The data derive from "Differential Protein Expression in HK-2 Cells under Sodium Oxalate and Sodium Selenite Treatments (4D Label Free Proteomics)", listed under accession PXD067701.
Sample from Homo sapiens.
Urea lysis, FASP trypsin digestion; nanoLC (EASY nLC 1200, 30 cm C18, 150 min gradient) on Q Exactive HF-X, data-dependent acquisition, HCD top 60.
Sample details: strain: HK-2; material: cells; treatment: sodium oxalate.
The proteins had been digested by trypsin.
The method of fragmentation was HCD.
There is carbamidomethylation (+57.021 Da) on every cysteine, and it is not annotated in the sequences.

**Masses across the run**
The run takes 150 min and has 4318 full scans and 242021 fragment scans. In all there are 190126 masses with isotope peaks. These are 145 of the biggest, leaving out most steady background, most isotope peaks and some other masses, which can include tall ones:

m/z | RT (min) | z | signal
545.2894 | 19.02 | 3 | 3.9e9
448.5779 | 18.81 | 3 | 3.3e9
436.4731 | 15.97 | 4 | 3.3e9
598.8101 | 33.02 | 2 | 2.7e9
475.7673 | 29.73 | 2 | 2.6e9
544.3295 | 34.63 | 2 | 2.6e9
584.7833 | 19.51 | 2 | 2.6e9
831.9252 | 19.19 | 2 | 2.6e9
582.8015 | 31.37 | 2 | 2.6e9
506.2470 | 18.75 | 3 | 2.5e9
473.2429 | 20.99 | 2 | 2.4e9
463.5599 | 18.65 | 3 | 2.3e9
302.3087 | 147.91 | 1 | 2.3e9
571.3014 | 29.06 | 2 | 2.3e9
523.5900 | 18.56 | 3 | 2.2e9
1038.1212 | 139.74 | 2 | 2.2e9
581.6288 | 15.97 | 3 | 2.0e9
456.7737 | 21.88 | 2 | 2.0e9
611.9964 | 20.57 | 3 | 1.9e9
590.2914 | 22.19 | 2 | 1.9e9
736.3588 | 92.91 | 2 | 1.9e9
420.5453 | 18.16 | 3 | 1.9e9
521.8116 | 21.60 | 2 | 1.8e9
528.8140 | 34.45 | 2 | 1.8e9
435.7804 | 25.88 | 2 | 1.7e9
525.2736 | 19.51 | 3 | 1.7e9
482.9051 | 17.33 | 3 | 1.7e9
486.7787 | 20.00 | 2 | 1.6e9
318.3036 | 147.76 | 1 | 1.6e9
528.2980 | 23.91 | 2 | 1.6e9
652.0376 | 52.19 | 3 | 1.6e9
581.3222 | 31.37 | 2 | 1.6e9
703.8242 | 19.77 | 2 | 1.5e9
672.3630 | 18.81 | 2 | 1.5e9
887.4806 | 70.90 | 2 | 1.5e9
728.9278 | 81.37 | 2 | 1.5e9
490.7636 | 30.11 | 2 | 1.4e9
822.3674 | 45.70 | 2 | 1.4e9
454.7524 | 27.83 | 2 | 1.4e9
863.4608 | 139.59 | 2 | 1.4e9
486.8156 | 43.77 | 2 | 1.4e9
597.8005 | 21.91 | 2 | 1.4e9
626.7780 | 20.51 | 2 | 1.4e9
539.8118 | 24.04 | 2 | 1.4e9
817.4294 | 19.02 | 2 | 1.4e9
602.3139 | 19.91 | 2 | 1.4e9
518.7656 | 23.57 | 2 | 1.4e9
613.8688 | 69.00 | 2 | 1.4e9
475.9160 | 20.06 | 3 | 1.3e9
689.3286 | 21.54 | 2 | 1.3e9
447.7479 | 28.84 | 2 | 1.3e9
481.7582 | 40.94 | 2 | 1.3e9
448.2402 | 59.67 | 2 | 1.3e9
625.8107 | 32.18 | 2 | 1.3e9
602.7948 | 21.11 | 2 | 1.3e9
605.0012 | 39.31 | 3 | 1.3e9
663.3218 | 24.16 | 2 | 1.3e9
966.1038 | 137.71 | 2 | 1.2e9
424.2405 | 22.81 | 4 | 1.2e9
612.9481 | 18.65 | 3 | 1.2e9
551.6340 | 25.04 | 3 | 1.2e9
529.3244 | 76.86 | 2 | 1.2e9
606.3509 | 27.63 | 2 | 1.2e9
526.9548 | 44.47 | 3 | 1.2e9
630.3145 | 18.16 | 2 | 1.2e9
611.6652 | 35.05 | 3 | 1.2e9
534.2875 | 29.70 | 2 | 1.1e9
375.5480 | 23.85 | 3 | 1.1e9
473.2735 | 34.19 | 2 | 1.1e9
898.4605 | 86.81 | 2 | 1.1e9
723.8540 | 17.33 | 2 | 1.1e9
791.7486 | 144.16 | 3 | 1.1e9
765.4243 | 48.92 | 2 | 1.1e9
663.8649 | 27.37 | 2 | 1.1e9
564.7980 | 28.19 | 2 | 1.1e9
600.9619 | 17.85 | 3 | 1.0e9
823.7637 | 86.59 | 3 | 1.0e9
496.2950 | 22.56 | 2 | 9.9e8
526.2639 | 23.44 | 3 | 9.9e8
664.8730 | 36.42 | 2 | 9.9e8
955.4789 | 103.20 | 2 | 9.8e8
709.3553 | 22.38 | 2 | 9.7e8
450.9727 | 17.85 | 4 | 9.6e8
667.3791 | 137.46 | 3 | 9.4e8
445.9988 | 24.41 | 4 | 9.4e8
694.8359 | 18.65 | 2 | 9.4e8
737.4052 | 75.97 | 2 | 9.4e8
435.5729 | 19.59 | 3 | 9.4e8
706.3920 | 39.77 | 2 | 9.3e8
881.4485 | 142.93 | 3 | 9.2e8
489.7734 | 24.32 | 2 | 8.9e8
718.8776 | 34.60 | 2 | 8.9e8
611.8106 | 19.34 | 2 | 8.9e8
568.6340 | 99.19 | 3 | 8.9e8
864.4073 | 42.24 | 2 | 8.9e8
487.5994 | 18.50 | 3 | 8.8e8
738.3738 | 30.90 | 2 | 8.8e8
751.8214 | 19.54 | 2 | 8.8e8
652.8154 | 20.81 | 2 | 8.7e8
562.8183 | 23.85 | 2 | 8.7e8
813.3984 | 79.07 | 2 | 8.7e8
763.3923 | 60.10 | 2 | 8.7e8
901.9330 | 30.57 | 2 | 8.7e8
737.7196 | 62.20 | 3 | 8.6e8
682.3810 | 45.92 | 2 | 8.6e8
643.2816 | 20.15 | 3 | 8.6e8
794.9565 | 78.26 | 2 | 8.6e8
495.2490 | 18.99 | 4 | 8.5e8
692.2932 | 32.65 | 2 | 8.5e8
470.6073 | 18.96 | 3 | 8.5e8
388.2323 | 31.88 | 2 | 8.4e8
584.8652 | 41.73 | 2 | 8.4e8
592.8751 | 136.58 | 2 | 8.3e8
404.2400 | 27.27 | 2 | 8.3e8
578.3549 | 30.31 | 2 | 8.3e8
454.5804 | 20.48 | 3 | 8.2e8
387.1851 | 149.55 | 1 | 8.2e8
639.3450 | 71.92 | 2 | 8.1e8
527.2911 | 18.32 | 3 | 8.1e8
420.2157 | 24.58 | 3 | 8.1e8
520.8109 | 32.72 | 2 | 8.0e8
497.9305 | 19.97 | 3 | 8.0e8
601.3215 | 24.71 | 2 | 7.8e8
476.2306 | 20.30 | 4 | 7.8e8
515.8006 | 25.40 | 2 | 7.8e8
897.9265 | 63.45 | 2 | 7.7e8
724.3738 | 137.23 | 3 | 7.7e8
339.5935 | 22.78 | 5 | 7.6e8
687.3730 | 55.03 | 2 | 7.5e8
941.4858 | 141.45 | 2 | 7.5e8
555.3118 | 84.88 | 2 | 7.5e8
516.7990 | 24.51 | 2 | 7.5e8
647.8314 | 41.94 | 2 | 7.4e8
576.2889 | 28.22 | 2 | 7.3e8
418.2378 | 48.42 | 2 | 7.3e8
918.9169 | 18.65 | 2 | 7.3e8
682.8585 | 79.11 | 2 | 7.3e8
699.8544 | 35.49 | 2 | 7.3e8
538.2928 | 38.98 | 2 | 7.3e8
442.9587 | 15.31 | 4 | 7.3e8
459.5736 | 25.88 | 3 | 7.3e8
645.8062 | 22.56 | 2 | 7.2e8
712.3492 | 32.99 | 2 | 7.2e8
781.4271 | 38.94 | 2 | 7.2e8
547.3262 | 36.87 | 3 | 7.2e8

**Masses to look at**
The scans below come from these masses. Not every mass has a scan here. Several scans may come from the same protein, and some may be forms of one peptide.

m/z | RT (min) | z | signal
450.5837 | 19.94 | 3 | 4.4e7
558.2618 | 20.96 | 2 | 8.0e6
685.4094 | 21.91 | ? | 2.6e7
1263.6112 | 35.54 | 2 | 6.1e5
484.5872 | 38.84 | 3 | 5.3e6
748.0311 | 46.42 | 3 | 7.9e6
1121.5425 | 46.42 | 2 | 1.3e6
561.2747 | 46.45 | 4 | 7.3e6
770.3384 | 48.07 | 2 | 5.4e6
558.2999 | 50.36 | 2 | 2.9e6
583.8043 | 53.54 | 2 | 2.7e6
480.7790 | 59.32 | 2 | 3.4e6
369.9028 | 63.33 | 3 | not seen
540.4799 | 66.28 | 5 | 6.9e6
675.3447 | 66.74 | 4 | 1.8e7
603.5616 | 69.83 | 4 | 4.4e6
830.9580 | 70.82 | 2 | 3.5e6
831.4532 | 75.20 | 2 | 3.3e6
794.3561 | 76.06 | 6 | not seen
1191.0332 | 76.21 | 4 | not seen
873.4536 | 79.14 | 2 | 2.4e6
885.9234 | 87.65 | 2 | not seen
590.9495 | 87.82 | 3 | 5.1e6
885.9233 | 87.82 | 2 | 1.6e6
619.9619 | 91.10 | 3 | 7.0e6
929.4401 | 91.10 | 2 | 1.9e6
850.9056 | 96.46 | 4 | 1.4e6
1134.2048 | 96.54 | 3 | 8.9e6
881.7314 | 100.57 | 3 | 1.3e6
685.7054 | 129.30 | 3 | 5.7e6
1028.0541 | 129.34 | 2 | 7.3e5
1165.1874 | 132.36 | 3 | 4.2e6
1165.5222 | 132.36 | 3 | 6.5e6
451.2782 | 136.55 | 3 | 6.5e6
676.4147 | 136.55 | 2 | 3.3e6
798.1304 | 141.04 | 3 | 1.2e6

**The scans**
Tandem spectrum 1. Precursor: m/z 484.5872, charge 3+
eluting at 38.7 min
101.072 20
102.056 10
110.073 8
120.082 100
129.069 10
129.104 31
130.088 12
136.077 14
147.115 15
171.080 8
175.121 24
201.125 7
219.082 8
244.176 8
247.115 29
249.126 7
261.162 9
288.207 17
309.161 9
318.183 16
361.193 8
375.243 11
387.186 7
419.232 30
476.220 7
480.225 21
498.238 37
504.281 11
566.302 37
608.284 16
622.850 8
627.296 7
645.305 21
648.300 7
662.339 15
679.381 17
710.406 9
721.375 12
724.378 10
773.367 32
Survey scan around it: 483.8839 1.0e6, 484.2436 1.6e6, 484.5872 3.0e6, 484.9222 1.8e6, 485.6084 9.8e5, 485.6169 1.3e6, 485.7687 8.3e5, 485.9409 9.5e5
Candidate: ERPDFQLFTGNK
Chance of being right: 0.99
Other contenders: none
Protein: ERO1-like protein alpha (ERO1A, Q96HE7)
Fragment annotation: imm F at 120.082, y5+ at 566.302, b4+ at 498.238, b6+ at 773.367, y1-H2O+ at 129.104, y4+ at 419.232, b4-H2O+ at 480.225, b5+ at 645.305, imm Q at 101.072, y6+ at 679.381, y3+ at 318.183, y1+ at 147.115, y1-NH3+ at 130.088, a1+ at 102.056, y2+ at 261.162, b5-H2O+ at 627.296, b6++ at 387.186, int FT at 249.126

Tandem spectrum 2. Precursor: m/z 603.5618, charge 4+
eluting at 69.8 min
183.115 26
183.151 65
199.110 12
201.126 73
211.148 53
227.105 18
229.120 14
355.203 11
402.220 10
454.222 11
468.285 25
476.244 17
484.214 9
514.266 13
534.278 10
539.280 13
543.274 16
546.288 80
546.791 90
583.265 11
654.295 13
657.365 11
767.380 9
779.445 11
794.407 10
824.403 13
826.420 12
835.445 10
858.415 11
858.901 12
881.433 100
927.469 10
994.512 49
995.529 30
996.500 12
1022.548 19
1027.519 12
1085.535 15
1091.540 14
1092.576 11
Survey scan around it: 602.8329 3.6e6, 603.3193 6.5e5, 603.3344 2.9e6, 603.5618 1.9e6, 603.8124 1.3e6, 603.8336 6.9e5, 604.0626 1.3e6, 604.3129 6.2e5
Candidate: EVPEKLPEAADFGTTSSLHFVH
Chance of being right: 0.90
Other contenders: none
Protein: G-rich sequence factor 1 (GRSF1, Q12849)
Fragment annotation: a2+ at 201.126, y10++ at 543.274, y10+ at 1085.535, b2+ at 229.120, y4+ at 539.280, y7+ at 826.420, b19-H2O++ at 996.500, y16++ at 858.415, y8+ at 927.469, y3+ at 402.220, y10-H2O++ at 534.278

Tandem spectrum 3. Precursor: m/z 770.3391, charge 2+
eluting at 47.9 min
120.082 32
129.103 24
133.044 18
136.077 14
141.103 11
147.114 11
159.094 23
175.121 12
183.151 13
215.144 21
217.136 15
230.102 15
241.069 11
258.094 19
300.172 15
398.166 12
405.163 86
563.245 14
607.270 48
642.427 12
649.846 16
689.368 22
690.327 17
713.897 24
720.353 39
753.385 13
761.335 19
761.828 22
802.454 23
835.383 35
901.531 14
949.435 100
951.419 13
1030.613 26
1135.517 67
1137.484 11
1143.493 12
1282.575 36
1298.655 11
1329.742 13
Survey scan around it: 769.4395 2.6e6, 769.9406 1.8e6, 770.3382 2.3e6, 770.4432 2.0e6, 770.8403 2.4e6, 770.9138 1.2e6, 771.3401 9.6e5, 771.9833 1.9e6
Candidate: CPFWNDISQCGR
Chance of being right: 0.99
Other contenders: none
Protein: ERO1-like protein alpha (ERO1A, Q96HE7)
Fragment annotation: y8+ at 949.435, b3+ at 405.163, y9+ at 1135.517, y5+ at 607.270, y6+ at 720.353, y10+ at 1282.575, y7+ at 835.383, imm F at 120.082, imm W at 159.094, precursor-NH3++ at 761.828, precursor-H2O++ at 761.335, b2+ at 258.094, a1+ at 133.044, y11++ at 690.327, a2+ at 230.102, y1+ at 175.121

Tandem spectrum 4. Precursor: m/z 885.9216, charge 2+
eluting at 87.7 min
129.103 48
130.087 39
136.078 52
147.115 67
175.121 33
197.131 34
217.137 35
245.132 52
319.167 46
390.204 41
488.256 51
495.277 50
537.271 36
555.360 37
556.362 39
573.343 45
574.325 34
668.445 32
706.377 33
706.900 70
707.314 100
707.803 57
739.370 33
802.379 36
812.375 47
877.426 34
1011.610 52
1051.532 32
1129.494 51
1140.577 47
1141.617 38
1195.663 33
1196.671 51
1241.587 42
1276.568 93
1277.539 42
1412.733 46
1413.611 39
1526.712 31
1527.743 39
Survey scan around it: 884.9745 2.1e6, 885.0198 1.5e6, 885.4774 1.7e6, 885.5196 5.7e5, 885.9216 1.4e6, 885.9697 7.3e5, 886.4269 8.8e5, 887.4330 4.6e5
Candidate: FPLHFDENSFFAGDK
Chance of being right: 0.99
Other contenders: none
Protein: ERO1-like protein alpha (ERO1A, Q96HE7)
Fragment annotation: y12++ at 707.314, y11+ at 1276.568, y1+ at 147.115, b2+ at 245.132, y10+ at 1129.494, b4+ at 495.277, y1-H2O+ at 129.103, y14++ at 812.375, y3+ at 319.167, y4+ at 390.204, y1-NH3+ at 130.087, y12+ at 1413.611, y5+ at 537.271, a2+ at 217.137, b6-H2O+ at 739.370, y13+ at 1526.712

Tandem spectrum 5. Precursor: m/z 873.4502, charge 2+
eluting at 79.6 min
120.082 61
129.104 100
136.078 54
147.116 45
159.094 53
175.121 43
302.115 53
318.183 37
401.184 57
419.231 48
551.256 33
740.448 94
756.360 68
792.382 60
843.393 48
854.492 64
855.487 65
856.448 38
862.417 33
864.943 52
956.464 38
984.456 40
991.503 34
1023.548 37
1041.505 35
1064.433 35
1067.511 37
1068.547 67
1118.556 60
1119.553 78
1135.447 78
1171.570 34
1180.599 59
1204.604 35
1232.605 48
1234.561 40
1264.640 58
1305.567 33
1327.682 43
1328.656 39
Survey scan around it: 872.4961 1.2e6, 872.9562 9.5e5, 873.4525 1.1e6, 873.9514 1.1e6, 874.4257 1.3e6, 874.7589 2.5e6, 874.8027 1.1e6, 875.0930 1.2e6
Against scan 1, the neutral mass is about 294.15 Da heavier. Shared peaks include scan 1's y1+, y3+ and y4+. Moved by the same mass: that scan's b4+ to 792.382 (b6+ here), b6+ to 1067.511 (b8+ here).
Candidate: FFERPDFQLFTGNK
Chance of being right: 0.90
Other contenders: none
Protein: ERO1-like protein alpha (ERO1A, Q96HE7)
Fragment annotation: y1-H2O+ at 129.104, imm F at 120.082, b6+ at 792.382, b9+ at 1180.599, precursor-NH3++ at 864.943, y4+ at 419.231, y1+ at 147.116, b10+ at 1327.682, y3+ at 318.183, b8+ at 1067.511

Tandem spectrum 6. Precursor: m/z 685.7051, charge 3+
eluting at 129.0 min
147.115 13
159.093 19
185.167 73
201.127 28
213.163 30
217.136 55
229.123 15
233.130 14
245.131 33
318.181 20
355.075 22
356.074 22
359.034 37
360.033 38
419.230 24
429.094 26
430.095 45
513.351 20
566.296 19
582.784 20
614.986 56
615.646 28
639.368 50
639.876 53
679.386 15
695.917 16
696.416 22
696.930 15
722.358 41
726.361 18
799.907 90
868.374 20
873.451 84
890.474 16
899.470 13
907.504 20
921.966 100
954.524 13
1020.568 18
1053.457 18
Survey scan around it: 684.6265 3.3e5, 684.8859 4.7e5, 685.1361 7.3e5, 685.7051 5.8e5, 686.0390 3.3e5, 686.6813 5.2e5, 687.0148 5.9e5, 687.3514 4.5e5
Relative to scan 5, the neutral mass is about 309.21 Da heavier. Shared peaks include scan 5's y1+, y3+ and y4+.
Candidate: VLPFFERPDFQLFTGNK
Chance of being right: 0.99
Other contenders: none
Protein: ERO1-like protein alpha (ERO1A, Q96HE7)
Fragment annotation: y15++ at 921.966, y13++ at 799.907, y14++ at 873.451, a2+ at 185.167, y15+++ at 614.986, b2+ at 213.163, y4+ at 419.230, y3+ at 318.181, y5+ at 566.296, y12++ at 726.361, y6+ at 679.386, y1+ at 147.115, y8+ at 954.524

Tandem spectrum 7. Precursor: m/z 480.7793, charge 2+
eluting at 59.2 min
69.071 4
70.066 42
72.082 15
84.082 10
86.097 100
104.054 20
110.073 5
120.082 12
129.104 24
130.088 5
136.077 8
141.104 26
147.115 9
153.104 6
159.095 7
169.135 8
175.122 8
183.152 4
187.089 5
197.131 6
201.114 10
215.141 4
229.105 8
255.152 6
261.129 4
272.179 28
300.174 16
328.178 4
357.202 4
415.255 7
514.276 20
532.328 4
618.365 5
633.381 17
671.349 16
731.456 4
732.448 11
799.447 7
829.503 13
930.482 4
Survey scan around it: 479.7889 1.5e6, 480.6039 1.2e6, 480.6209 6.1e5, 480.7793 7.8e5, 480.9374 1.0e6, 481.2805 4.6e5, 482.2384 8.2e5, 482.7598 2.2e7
Candidate: MPVTMLIR
Chance of being right: 0.98
Other contenders: none
Protein: Nuclear pore complex protein Nup50 (NUP50, Q9UKX7)
Fragment annotation: imm L/I at 86.097, imm P at 70.066, imm M at 104.054, y5+ at 633.381, a3+ at 300.174, imm V at 72.082, y7+ at 829.503, y6+ at 732.448, y1+ at 175.122, int PV-CO at 169.135, b2+ at 229.105, y7++ at 415.255, int PV at 197.131, y4+ at 532.328, b3+ at 328.178

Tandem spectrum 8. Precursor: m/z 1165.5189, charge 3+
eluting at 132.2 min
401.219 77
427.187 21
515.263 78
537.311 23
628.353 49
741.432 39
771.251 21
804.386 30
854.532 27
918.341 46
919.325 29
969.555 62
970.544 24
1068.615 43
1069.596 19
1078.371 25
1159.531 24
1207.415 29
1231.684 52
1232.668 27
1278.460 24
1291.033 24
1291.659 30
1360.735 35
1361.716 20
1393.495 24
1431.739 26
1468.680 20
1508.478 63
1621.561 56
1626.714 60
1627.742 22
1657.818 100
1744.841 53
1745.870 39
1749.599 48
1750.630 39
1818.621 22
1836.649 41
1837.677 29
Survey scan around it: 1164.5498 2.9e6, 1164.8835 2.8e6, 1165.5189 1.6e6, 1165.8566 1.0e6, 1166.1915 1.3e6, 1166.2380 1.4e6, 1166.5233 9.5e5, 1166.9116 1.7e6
Candidate: HDDSSDNFCEADDIQ(+0.98)SPEAEYVDLLLNPER
Chance of being right: 0.75
Other contenders: HDDSSDNFCEADDIQSPEAEYVDLLLNPER picked at isotope +1 (0.15)
The 1 Da shift has two readings: isotope or deamidation.
Protein: ERO1-like protein alpha (ERO1A, Q96HE7)
Fragment annotation for the first candidate: y14+ at 1657.818, y4+ at 515.263, y3+ at 401.219, b13+ at 1508.478, y8+ at 969.555, b14+ at 1621.561, y15+ at 1744.841, y10+ at 1231.684, y5+ at 628.353, b8+ at 918.341, y9+ at 1068.615, b15+ at 1750.630, y6+ at 741.432, y11+ at 1360.735, b16+ at 1837.677, b10+ at 1207.415, b16++ at 919.325, y7+ at 854.532, y12+ at 1431.739, b9+ at 1078.371, b12+ at 1393.495, b11+ at 1278.460, int PEAE at 427.187, b7+ at 771.251, y25-NH3++ at 1468.680

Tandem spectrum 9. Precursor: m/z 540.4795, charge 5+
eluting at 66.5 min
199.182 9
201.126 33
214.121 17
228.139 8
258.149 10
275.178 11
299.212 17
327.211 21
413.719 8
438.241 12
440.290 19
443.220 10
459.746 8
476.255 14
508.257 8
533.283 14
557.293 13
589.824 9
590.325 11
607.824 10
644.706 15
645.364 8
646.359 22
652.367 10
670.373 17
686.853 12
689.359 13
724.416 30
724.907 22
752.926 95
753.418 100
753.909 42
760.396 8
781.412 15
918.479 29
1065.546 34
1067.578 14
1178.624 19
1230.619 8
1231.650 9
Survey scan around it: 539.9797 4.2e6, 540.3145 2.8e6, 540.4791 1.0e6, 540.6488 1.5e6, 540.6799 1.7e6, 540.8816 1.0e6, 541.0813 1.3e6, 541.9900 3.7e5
Candidate: EVPEKLPEAADFGTTSSLHFVHMR
Chance of being right: 0.60
Other contenders: none
Protein: G-rich sequence factor 1 (GRSF1, Q12849), if the peptide is right
Fragment annotation: a2+ at 201.126, y9++ at 557.293, y5+ at 689.359, y12++ at 686.853, y10++ at 607.824, y3+ at 443.220, y13++ at 760.396, y6++ at 413.719

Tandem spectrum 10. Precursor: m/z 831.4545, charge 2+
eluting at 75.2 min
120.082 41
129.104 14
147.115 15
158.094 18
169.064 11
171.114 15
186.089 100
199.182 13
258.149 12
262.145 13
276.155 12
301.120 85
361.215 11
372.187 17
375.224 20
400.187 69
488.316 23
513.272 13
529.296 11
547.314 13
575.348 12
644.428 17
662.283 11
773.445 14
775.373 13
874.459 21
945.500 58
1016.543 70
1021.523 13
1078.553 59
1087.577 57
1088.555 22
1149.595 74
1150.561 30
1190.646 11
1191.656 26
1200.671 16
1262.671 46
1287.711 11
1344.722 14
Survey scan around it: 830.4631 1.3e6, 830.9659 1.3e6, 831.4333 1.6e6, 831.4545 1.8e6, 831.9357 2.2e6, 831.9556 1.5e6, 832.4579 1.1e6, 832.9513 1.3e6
Candidate: VAFGSLAAN(+0.98)GPTTLVDK
Chance of being right: 0.95
Other contenders: none
Protein: Nuclear pore complex protein Nup50 (NUP50, Q9UKX7)
Fragment annotation: y10+ at 1016.543, y9+ at 945.500, y11+ at 1087.577, imm F at 120.082, y12+ at 1200.671, y1+ at 147.115, b2+ at 171.114, y7+ at 773.445, y1-H2O+ at 129.104, y14+ at 1344.722, y2+ at 262.145, int GSL at 258.149, y5+ at 575.348, y13+ at 1287.711, y3+ at 361.215

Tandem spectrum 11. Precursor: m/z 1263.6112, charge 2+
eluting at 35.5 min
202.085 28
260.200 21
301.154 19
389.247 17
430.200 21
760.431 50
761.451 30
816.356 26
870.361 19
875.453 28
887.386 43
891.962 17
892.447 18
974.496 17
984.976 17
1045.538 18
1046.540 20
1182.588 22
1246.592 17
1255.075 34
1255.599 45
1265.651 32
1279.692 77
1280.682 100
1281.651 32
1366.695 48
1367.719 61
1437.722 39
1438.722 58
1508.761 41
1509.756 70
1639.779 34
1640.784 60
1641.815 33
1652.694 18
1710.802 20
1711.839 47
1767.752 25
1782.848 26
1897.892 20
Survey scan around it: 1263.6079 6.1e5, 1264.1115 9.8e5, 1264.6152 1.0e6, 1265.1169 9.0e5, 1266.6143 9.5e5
Candidate: SNVEEADAAMAASPHAVDGNTVELK
Chance of being right: 0.99
Other contenders: none
Protein: Heterogeneous nuclear ribonucleoprotein A0 (HNRNPA0, Q13151)
Fragment annotation: y12+ at 1279.692, y15+ 13C at 1509.756, y16+ 13C at 1640.784, y14+ 13C at 1438.722, y7+ at 760.431, y13+ at 1366.695, b9+ at 887.386, y15+ at 1508.761, y14+ at 1437.722, precursor-NH3++ at 1255.075, y16+ at 1639.779, b2+ at 202.085, y8+ at 875.453, b8+ at 816.356, y11+ at 1182.588, y2+ at 260.200, b4+ at 430.200, y10+ 13C at 1046.540, b3+ at 301.154, b9-NH3+ at 870.361, y10+ at 1045.538, y3+ at 389.247

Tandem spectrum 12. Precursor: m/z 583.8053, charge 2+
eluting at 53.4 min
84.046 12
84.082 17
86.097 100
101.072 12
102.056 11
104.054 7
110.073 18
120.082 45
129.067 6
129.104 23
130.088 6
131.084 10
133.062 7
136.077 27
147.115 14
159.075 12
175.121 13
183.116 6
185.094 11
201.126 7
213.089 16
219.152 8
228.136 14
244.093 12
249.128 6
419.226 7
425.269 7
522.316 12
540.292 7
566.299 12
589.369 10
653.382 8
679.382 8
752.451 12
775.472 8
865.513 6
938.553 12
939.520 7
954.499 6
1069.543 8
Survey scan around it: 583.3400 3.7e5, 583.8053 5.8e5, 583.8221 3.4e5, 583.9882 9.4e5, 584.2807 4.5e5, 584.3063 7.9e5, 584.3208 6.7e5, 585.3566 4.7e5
Compared with scan 1, this peptide measures about 285.14 Da lighter. Recurring here: that scan's y1+, y4+, y5+ and y6+. Moved by the same mass: scan 1's b4+ to 213.089 (b2+ here).
Candidate: PDFQLFTGNK
Chance of being right: 0.99
Other contenders: none
Protein: ERO1-like protein alpha (ERO1A, Q96HE7)
Fragment annotation: imm L/I at 86.097, imm F at 120.082, y1-H2O+ at 129.104, imm K-NH3 at 84.082, b2+ at 213.089, y1+ at 147.115, imm Q-NH3 at 84.046, imm Q at 101.072, y5+ at 566.299, a2+ at 185.094, y9+ at 1069.543, y6+ at 679.382, y4+ at 419.226, y8+ at 954.499, int FT at 249.128, y1-NH3+ at 130.088

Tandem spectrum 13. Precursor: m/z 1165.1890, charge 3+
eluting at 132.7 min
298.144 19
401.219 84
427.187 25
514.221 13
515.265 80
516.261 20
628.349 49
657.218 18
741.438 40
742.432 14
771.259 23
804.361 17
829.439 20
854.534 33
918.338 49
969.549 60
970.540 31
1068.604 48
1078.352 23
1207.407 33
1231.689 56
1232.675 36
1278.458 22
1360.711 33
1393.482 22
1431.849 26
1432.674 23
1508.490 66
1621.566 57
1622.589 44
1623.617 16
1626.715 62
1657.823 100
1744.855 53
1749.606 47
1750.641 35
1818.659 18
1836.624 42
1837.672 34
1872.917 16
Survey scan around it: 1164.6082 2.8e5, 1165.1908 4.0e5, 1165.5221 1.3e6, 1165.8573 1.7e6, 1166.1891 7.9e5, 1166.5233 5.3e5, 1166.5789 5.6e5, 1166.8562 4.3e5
Candidate: HDDSSDNFCEADDIQSPEAEYVDLLLNPER
Chance of being right: 0.99
Other contenders: none
Protein: ERO1-like protein alpha (ERO1A, Q96HE7)
Fragment annotation: y14+ at 1657.823, y3+ at 401.219, y4+ at 515.265, b13+ at 1508.490, y8+ at 969.549, b14+ at 1621.566, y10+ at 1231.689, y15+ at 1744.855, y5+ at 628.349, b8+ at 918.338, y9+ at 1068.604, b15+ at 1749.606, y6+ at 741.438, y7+ at 854.534, y11+ at 1360.711, b10+ at 1207.407, int PEAE at 427.187, b9+ at 1078.352, b7+ at 771.259, b12+ at 1393.482, b11+ at 1278.458, y14++ at 829.439, int PEA at 298.144, b16-H2O+ at 1818.659, b6+ at 657.218, y16+ at 1872.917

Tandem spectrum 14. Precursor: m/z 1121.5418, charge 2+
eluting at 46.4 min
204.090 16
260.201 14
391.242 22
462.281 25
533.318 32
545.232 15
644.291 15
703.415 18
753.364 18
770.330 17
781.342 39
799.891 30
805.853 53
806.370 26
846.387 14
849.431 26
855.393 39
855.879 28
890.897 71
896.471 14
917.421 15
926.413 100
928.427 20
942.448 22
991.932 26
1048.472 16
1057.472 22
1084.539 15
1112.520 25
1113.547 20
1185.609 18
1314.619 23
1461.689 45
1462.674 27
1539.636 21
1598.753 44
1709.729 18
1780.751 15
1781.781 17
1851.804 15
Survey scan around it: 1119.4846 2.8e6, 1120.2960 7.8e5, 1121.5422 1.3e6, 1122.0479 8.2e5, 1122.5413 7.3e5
Candidate: ATGEADVHFETHEDAVAAMLK
Chance of being right: 0.99
Other contenders: none
Protein: G-rich sequence factor 1 (GRSF1, Q12849)
Fragment annotation: b18++ at 926.413, b17++ at 890.897, b15++ at 805.853, y13+ at 1461.689, y14+ at 1598.753, b8+ at 781.342, y5+ at 533.318, y14++ at 799.891, y15++ at 849.431, b19++ at 991.932, y4+ at 462.281, precursor-H2O++ at 1112.520, y12+ at 1314.619, y17++ at 942.448, b10+ at 1057.472, y3+ at 391.242, b14+ at 1539.636, b9+ at 928.427, y11+ at 1185.609, y7+ at 703.415, b16+ at 1709.729, b14++ at 770.330, b20++ at 1048.472, y10+ at 1084.539, b7+ at 644.291, b18+ at 1851.804, b17+ at 1780.751, b18-H2O++ at 917.421, y2+ at 260.201

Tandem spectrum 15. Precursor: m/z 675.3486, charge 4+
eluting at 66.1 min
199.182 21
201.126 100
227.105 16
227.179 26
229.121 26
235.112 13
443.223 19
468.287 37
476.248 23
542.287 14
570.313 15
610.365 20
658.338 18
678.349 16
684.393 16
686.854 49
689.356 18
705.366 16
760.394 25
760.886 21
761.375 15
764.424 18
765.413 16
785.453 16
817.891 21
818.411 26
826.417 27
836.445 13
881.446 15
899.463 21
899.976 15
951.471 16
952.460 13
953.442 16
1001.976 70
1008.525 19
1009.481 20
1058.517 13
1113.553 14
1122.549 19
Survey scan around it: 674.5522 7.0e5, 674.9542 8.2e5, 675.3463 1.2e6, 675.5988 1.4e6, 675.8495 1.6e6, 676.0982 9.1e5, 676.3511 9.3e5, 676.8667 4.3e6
Relative to scan 2, this peptide measures about 287.15 Da heavier. Recurring here: that scan's b2+. Shifted by that mass, divided by the ion's charge: that scan's y3+ to 689.356 (y5+ here), y4+ to 826.417 (y6+ here), y7+ to 1113.553 (y9+ here), y10++ to 686.854 (y12++ here), y16++ to 1001.976 (y18++ here).
Candidate: EVPEKLPEAADFGTTSSLHFVHMR
Chance of being right: 0.99
Other contenders: none
Protein: G-rich sequence factor 1 (GRSF1, Q12849)
Fragment annotation: a2+ at 201.126, y18++ at 1001.976, y12++ at 686.854, y6+ at 826.417, b2+ at 229.121, y14++ at 817.891, y20++ at 1122.549, y8-H2O+ at 1008.525, y3+ at 443.223, y11++ at 658.338, y5+ at 689.356, int PE at 227.105, y17++ at 953.442, y4+ at 542.287, y9+ at 1113.553, y19++ at 1058.517

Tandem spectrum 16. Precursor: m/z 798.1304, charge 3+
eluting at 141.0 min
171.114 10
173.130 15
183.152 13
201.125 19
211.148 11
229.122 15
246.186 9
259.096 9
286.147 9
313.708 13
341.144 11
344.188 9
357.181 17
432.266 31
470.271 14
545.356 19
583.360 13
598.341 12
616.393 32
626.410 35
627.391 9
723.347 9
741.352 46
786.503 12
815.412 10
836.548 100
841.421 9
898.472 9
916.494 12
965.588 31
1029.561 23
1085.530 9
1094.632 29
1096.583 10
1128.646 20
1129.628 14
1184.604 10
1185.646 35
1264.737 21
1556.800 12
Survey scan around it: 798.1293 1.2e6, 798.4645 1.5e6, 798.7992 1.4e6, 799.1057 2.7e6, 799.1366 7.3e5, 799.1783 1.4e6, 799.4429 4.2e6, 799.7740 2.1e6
Candidate: WDRPLFTLVGLEEPLPLAGIR
Chance of being right: 0.90
Other contenders: none
Protein: Protein KTI12 homolog (KTI12, Q96EK9)
Fragment annotation: y8+ at 836.548, y6+ at 626.410, b10+ at 1185.646, y9+ at 965.588, y10+ at 1094.632, b8+ at 1029.561, y12+ at 1264.737, b9+ at 1128.646, y6++ at 313.708, int PL-CO at 183.152, b7+ at 916.494, b13+ at 1556.800, int PL at 211.148, int GL at 171.114, b6+ at 815.412, int EE at 259.096, b7-H2O+ at 898.472

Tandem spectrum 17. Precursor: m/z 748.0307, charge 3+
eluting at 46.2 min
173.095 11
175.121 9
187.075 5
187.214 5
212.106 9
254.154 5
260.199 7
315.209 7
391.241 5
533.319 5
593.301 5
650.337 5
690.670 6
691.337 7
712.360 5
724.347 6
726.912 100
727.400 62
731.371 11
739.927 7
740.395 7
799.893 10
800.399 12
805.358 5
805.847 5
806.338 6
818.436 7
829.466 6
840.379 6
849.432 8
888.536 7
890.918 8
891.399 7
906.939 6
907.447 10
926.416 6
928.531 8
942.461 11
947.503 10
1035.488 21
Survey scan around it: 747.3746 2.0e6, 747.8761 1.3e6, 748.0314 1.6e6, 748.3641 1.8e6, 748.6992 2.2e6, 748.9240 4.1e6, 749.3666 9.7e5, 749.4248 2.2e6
The same neutral mass as scan 14, at another charge and at about the same time. Shared peaks include that scan's b15++, b18++, y2+, y3+, y5+, y14++, y15++ and y17++.
Candidate: ATGEADVHFETHEDAVAAMLK
Chance of being right: 0.99
Other contenders: none
Protein: G-rich sequence factor 1 (GRSF1, Q12849)
Fragment annotation: y19++ at 1035.488, y14++ 13C at 800.399, y17++ at 942.461, y13++ at 731.371, b2+ at 173.095, y14++ at 799.893, y9+ at 947.503, y16++ 13C at 907.447, b3-H2O+ at 212.106, y15++ at 849.432, b17++ at 890.918, y8+ at 818.436, y2+ at 260.199, y20+++ at 724.347, b18++ at 926.416, y16++ at 906.939, y5+ at 533.319, b15++ at 805.847, y3+ at 391.241, y11++ at 593.301

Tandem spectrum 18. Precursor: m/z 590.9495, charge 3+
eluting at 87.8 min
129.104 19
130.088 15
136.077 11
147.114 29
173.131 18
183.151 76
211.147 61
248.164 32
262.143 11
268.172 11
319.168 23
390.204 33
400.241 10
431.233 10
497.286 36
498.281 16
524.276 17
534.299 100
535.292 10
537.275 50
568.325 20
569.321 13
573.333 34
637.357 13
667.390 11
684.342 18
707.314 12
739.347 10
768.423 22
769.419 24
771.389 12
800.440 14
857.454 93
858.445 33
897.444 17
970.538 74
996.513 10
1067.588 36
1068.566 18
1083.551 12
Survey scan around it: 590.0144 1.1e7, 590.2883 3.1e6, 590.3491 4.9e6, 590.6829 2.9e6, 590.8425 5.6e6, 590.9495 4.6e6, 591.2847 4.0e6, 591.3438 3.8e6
The same neutral mass as scan 4, at another charge and at about the same time. The peaks in common include scan 4's y1+, y3+, y4+, y5+ and y12++.
Candidate: FPLHFDENSFFAGDK
Chance of being right: 0.90
Other contenders: none
Protein: ERO1-like protein alpha (ERO1A, Q96HE7)
Fragment annotation: y5+ at 537.275, y4+ at 390.204, y1+ at 147.114, y3+ at 319.168, y1-H2O+ at 129.104, y6+ at 684.342, y1-NH3+ at 130.088, y12++ at 707.314, y2+ at 262.143

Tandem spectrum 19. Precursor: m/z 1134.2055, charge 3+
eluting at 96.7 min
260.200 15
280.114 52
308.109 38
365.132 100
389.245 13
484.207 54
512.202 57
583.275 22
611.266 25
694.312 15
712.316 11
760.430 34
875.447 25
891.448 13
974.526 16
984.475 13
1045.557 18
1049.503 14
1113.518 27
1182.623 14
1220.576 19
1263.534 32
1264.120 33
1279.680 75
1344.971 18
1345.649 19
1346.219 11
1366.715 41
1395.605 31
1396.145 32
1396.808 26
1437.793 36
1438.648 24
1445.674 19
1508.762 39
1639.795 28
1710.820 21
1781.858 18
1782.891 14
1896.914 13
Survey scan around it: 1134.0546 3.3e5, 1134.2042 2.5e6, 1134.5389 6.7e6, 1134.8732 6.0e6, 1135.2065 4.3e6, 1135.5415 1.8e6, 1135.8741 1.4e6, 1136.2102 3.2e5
Compared with scan 11, this peptide measures about 874.39 Da heavier. Recurring here: that scan's y3+, y7+, y8+, y10+, y12+, y13+, y15+ and y16+.
Candidate: CFGFVTYSNVEEADAAMAASPHAVDGNTVELK
Chance of being right: 0.99
Other contenders: none
Protein: Heterogeneous nuclear ribonucleoprotein A0 (HNRNPA0, Q13151)
Fragment annotation: b3+ at 365.132, y12+ at 1279.680, b4+ at 512.202, a4+ at 484.207, a2+ at 280.114, y13+ at 1366.715, y15+ at 1508.762, b2+ at 308.109, y7+ at 760.430, b24++ at 1263.534, y16+ at 1639.795, y22++ at 1113.518, y8+ at 875.447, b5+ at 611.266, a5+ at 583.275, y17+ at 1710.820, y10+ at 1045.557, y18+ at 1781.858, y9+ at 974.526, b6-H2O+ at 694.312, y2+ at 260.200, y11+ at 1182.623, y18++ at 891.448, y3+ at 389.245, y20++ at 984.475, y19+ at 1896.914, b6+ at 712.316

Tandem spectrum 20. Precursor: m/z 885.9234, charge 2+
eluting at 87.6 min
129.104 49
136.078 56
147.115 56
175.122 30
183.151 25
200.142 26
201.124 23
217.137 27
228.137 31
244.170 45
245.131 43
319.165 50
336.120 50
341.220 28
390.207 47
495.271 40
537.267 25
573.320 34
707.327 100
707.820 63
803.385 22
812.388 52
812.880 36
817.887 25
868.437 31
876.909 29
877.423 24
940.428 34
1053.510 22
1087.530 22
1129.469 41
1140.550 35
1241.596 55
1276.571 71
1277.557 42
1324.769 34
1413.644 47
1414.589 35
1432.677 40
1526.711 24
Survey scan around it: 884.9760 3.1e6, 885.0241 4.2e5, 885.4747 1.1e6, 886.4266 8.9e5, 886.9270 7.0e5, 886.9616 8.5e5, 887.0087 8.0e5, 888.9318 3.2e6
Same precursor as scan 4 and at about the same time. The peaks in common include scan 4's y3+, y4+, y5+, y10+, y11+, y12++, y13+ and y14++.
Candidate: FPLHFDENSFFAGDK
Chance of being right: 0.99
Other contenders: none
Protein: ERO1-like protein alpha (ERO1A, Q96HE7)
Fragment annotation: y12++ at 707.327, y11+ at 1276.571, y1+ at 147.115, y14++ at 812.388, y3+ at 319.165, y1-H2O+ at 129.104, y12+ at 1413.644, y4+ at 390.207, b2+ at 245.131, y10+ at 1129.469, b4+ at 495.271, b14++ at 812.880, precursor-H2O++ at 876.909, a2+ at 217.137, y5+ at 537.267, y13+ at 1526.711, precursor-NH3++ at 877.423, y14-H2O++ at 803.385

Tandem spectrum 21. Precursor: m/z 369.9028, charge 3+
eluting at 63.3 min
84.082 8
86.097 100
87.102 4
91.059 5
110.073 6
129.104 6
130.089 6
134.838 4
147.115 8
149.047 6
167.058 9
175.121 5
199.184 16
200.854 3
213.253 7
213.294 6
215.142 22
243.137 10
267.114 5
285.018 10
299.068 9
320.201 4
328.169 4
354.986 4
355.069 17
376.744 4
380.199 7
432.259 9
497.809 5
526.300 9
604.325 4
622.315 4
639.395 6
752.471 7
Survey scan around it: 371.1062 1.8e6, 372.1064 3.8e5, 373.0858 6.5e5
Candidate: LLEILHEIK
Chance of being right: 0.98
Other contenders: none
Protein: ERO1-like protein alpha (ERO1A, Q96HE7)
Fragment annotation: imm L/I at 86.097, int LE-CO at 215.142, a2+ at 199.184, int LE at 243.137, y7-H2O++ at 432.259, imm K-NH3 at 84.082, y1+ at 147.115, y6+ at 752.471, int LHE at 380.199, imm H at 110.073, y1-NH3+ at 130.089, y1-H2O+ at 129.104, y5+ at 639.395, y8++ at 497.809, int HE at 267.114, imm L/I 13C at 87.102, y6++ at 376.744, y5++ at 320.201

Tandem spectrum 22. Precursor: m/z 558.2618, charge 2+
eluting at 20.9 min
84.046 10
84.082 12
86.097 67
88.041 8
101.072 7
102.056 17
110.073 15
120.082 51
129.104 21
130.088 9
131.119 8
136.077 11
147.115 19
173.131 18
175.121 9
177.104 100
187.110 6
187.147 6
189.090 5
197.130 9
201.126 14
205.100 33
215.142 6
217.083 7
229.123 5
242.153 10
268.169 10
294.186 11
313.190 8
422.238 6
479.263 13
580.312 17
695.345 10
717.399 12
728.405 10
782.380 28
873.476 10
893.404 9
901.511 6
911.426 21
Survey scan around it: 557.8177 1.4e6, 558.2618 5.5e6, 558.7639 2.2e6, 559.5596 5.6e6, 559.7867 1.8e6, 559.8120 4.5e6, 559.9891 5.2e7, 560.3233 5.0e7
Candidate: GFESDTGGAFK
Chance of being right: 0.99
Other contenders: none
Protein: Nuclear pore complex protein Nup50 (NUP50, Q9UKX7)
Fragment annotation: a2+ at 177.104, imm F at 120.082, b2+ at 205.100, y8+ at 782.380, y1-H2O+ at 129.104, y9+ at 911.426, y1+ at 147.115, imm E at 102.056, y6+ at 580.312, y5+ at 479.263, imm K-NH3 at 84.082, y2+ at 294.186, imm E-H2O at 84.046, y7+ at 695.345, y1-NH3+ at 130.088, y9-H2O+ at 893.404, imm D at 88.041, int ES at 217.083, y4+ at 422.238, int ES-CO at 189.090

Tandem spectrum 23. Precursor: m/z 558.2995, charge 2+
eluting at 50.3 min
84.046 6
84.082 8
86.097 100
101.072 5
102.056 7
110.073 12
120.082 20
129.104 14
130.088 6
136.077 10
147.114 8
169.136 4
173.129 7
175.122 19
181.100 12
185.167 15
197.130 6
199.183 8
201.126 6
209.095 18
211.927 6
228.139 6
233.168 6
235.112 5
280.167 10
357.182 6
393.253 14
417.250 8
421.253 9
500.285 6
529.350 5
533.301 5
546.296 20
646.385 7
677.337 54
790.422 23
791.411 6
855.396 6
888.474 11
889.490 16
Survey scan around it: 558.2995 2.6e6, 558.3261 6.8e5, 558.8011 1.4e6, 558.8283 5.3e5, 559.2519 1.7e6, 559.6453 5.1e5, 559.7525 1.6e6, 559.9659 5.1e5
Candidate: EPVIMELER
Chance of being right: 0.99
Other contenders: none
Protein: 6-phosphofructo-2-kinase/fructose-2,6-bisphosphatase 3 (PFKFB3, Q16875) (or a close relative)
Fragment annotation: imm L/I at 86.097, y5+ at 677.337, y6+ at 790.422, y4+ at 546.296, y1+ at 175.122, b2-H2O+ at 209.095, y7+ at 889.490, b4-H2O+ at 421.253, y3+ at 417.250, a1+ at 102.056, int PV at 197.130, imm E-H2O at 84.046, int PV-CO at 169.136

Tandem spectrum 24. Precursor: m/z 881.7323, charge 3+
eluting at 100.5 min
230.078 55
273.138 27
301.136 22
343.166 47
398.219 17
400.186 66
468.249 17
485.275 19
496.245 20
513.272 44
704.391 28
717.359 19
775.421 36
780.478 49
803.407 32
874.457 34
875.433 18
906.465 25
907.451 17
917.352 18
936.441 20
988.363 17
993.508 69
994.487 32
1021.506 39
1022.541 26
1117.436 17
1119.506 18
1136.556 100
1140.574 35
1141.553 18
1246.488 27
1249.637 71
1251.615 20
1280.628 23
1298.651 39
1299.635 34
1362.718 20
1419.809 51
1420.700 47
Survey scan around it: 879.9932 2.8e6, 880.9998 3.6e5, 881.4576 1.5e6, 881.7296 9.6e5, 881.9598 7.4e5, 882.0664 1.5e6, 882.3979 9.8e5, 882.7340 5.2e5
Candidate: NWDQEDEAEEVGTFSMASEEVLK
Chance of being right: 0.90
Other contenders: none
Protein: Nuclear pore complex protein Nup50 (NUP50, Q9UKX7)
Fragment annotation: y9+ at 993.508, y12+ at 1298.651, y7+ at 775.421, y10+ at 1140.574, y6+ at 704.391, a2+ at 273.138, b10+ at 1246.488, y8+ at 906.465, y12-H2O+ at 1280.628, b2+ at 301.136, b7+ at 917.352, b8+ at 988.363, b9+ at 1117.436

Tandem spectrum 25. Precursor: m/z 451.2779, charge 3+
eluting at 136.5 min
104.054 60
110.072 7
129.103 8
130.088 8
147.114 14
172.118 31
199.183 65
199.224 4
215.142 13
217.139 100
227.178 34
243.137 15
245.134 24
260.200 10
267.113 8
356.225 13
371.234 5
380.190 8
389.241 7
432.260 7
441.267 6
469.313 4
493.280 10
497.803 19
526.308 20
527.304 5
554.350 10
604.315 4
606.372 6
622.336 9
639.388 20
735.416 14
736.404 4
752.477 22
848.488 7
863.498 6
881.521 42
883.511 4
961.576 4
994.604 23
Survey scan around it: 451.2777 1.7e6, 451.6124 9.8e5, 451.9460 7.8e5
Relative to scan 21, this peptide measures about 244.13 Da heavier. Recurring here: scan 21's y1+, y5+, y6+ and y8++.
Candidate: MLLLEILHEIK
Chance of being right: 0.99
Other contenders: none
Protein: ERO1-like protein alpha (ERO1A, Q96HE7)
Fragment annotation: a2+ at 217.139, int LL-CO at 199.183, imm M at 104.054, y7+ at 881.521, int LL at 227.178, b2+ at 245.134, y8+ at 994.604, y6+ at 752.477, y5+ at 639.388, y4+ at 526.308, y8++ at 497.803, int LE at 243.137, y1+ at 147.114, int LLE at 356.225, int LE-CO at 215.142, int EILH at 493.280, y9++ at 554.350, y2+ at 260.200, int HE at 267.113, y1-H2O+ at 129.103, y1-NH3+ at 130.088, y7-H2O++ at 432.260, imm H at 110.072, y3+ at 389.241, y7-H2O+ at 863.498, y7++ at 441.267, y3-H2O+ at 371.234

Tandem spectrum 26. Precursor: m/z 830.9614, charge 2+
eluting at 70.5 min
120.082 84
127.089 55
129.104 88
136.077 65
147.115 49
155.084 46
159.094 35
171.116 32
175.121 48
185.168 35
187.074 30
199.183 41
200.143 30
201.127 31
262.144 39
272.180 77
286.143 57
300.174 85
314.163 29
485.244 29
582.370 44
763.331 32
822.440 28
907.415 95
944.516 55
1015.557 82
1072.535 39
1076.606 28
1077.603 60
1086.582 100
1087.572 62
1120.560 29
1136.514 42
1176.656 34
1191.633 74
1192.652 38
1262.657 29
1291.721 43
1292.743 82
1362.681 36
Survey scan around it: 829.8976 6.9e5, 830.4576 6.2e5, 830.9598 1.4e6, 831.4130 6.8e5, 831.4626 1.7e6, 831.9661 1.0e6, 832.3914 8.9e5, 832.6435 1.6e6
Against scan 10, this peptide measures about 0.99 Da lighter. Shared peaks include that scan's b2+, y1+ and y2+. Shifted by that mass: scan 10's y9+ to 944.516, y10+ to 1015.557.
Candidate: VAFGSLAANGPTTLVDK
Chance of being right: 0.90
Other contenders: none
Protein: Nuclear pore complex protein Nup50 (NUP50, Q9UKX7)
Fragment annotation: b12+ at 1086.582, y1-H2O+ at 129.104, b3-H2O+ at 300.174, imm F at 120.082, y10+ at 1015.557, y9+ at 944.516, y1+ at 147.115, y2+ at 262.144, b2+ at 171.116, precursor-NH3++ at 822.440

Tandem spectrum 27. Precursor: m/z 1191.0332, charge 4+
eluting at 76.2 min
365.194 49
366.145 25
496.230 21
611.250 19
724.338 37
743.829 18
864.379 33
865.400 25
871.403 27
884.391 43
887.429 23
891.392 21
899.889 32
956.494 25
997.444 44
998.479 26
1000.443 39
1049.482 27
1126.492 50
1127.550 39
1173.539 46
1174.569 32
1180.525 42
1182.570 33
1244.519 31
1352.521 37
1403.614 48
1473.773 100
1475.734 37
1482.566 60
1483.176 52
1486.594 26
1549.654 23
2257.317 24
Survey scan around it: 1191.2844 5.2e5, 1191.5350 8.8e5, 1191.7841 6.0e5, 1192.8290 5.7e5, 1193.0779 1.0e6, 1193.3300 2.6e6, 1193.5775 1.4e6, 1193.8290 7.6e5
Candidate: NHIMDLCIECQANQASATSEECTVAWGVCNHAFHFHCISR
Chance of being right: 0.90
Other contenders: none
Protein: E3 ubiquitin-protein ligase RBX1 (RBX1, P62877)
Fragment annotation: b9+ at 1126.492, b3+ at 365.194, b8+ at 997.444, b7+ at 884.391, b6+ at 724.338, b14++ at 864.379, b15++ at 899.889, y9+ at 1174.569, y14++ at 871.403, y17++ at 1049.482, y39+++ at 1549.654, b4+ at 496.230, b5+ at 611.250

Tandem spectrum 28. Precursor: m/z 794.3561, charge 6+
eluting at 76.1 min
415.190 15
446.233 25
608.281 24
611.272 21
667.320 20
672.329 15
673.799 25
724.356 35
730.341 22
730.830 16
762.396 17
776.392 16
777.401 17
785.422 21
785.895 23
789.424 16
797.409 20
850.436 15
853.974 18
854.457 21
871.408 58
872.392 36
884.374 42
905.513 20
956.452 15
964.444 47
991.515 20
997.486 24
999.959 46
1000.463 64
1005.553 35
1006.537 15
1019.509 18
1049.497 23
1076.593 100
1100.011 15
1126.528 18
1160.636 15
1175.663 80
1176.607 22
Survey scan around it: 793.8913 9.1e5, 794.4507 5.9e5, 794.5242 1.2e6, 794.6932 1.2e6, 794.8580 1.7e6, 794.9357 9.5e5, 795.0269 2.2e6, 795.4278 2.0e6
Same neutral mass as scan 27, in a different charge state and at about the same time. The peaks in common include scan 27's b7+, y14++ and y17++.
Candidate: NHIMDLCIECQANQASATSEECTVAWGVCNHAFHFHCISR
Chance of being right: 0.90
Other contenders: none
Protein: E3 ubiquitin-protein ligase RBX1 (RBX1, P62877)
Fragment annotation: y16++ 13C at 1000.463, y14++ at 871.408, y15++ at 964.444, y16++ at 999.959, b7+ at 884.374, b6+ at 724.356, b8+ at 997.486, y17++ at 1049.497, b5+ at 611.272, b9+ at 1126.528, y5+ at 672.329, y7+ at 956.452, y18++ at 1100.011

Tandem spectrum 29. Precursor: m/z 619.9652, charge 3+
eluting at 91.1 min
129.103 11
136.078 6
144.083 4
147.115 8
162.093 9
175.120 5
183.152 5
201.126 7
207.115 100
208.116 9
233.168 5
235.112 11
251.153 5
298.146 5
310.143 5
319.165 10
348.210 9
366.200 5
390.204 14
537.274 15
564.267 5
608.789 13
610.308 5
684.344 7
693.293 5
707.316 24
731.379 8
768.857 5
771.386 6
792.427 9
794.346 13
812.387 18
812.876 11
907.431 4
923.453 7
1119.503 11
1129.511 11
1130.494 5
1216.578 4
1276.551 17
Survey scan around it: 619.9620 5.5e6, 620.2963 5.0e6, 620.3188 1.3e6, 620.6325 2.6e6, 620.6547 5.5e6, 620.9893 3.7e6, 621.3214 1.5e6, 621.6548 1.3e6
Relative to scan 20, this peptide measures about 87.04 Da heavier. Shared peaks include scan 20's y1+, y3+, y4+, y5+, y11+, y12++ and y14++.
Candidate: SFPLHFDENSFFAGDK
Chance of being right: 0.99
Other contenders: none
Protein: ERO1-like protein alpha (ERO1A, Q96HE7)
Fragment annotation: a2+ at 207.115, y12++ at 707.316, y14++ at 812.387, y11+ at 1276.551, y5+ at 537.274, y4+ at 390.204, b2+ at 235.112, y1-H2O+ at 129.103, y3+ at 319.165, int PLH at 348.210, y1+ at 147.115, y6+ at 684.344, y7+ at 771.386, int PLHFD at 610.308, int LH at 251.153

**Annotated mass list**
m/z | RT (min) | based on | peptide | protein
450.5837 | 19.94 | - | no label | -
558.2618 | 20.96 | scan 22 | GFESDTGGAFK | NUP50
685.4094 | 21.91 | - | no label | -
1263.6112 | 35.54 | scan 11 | SNVEEADAAMAASPHAVDGNTVELK | HNRNPA0
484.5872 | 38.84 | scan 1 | ERPDFQLFTGNK | ERO1A
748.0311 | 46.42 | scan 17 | ATGEADVHFETHEDAVAAMLK | GRSF1
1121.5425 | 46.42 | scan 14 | ATGEADVHFETHEDAVAAMLK | GRSF1
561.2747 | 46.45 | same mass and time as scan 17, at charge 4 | ATGEADVHFETHEDAVAAMLK | GRSF1
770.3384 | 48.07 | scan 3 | CPFWNDISQCGR | ERO1A
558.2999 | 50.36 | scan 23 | EPVIMELER | PFKFB3 (or a close relative)
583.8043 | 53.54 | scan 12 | PDFQLFTGNK | ERO1A
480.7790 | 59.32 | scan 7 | MPVTMLIR | NUP50
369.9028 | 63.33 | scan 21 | LLEILHEIK | ERO1A
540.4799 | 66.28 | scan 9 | EVPEKLPEAADFGTTSSLHFVHMR (uncertain) | GRSF1, if the peptide is right
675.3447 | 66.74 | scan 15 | EVPEKLPEAADFGTTSSLHFVHMR | GRSF1
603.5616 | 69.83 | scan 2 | EVPEKLPEAADFGTTSSLHFVH | GRSF1
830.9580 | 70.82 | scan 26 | VAFGSLAANGPTTLVDK | NUP50
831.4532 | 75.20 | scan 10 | VAFGSLAAN(+0.98)GPTTLVDK | NUP50
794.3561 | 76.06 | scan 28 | NHIMDLCIECQANQASATSEECTVAWGVCNHAFHFHCISR | RBX1
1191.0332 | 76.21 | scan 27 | NHIMDLCIECQANQASATSEECTVAWGVCNHAFHFHCISR | RBX1
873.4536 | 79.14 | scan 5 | FFERPDFQLFTGNK | ERO1A
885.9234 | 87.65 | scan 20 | FPLHFDENSFFAGDK | ERO1A
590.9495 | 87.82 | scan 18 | FPLHFDENSFFAGDK | ERO1A
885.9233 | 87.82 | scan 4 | FPLHFDENSFFAGDK | ERO1A
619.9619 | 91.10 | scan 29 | SFPLHFDENSFFAGDK | ERO1A
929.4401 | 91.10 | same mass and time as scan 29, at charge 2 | SFPLHFDENSFFAGDK | ERO1A
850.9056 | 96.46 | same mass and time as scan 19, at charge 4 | CFGFVTYSNVEEADAAMAASPHAVDGNTVELK | HNRNPA0
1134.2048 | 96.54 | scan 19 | CFGFVTYSNVEEADAAMAASPHAVDGNTVELK | HNRNPA0
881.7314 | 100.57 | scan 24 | NWDQEDEAEEVGTFSMASEEVLK | NUP50
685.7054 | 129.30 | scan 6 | VLPFFERPDFQLFTGNK | ERO1A
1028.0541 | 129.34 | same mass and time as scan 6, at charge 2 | VLPFFERPDFQLFTGNK | ERO1A
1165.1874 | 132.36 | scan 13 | HDDSSDNFCEADDIQSPEAEYVDLLLNPER | ERO1A
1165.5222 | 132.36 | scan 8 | HDDSSDNFCEADDIQ(+0.98)SPEAEYVDLLLNPER (uncertain) | ERO1A
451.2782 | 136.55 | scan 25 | MLLLEILHEIK | ERO1A
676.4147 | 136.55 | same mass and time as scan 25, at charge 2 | MLLLEILHEIK | ERO1A
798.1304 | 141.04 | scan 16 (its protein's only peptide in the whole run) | WDRPLFTLVGLEEPLPLAGIR | KTI12 (rests on one peptide)

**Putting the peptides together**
- Scans 1, 3, 4, 5, 6, 8, 12, 13, 18, 20, 21, 25 and 29: 10 peptides of ERO1-like protein alpha (ERO1A, Q96HE7). These scans cover residues 85-96, 158-187, 318-334 and 342-368 of its 468 residues.
- Scans 2, 14, 15 and 17: 3 peptides of G-rich sequence factor 1 (GRSF1, Q12849). These scans cover residues 383-406 and 439-459 of its 480 residues. Scan 9 may belong here too.
- Scans 7, 10, 22, 24 and 26: 4 peptides of Nuclear pore complex protein Nup50 (NUP50, Q9UKX7). These scans cover residues 14-36, 49-59, 111-127 and 441-448 of its 468 residues.
- Scans 11 and 19: 2 peptides of Heterogeneous nuclear ribonucleoprotein A0 (HNRNPA0, Q13151). These scans cover residues 49-80 of its 305 residues.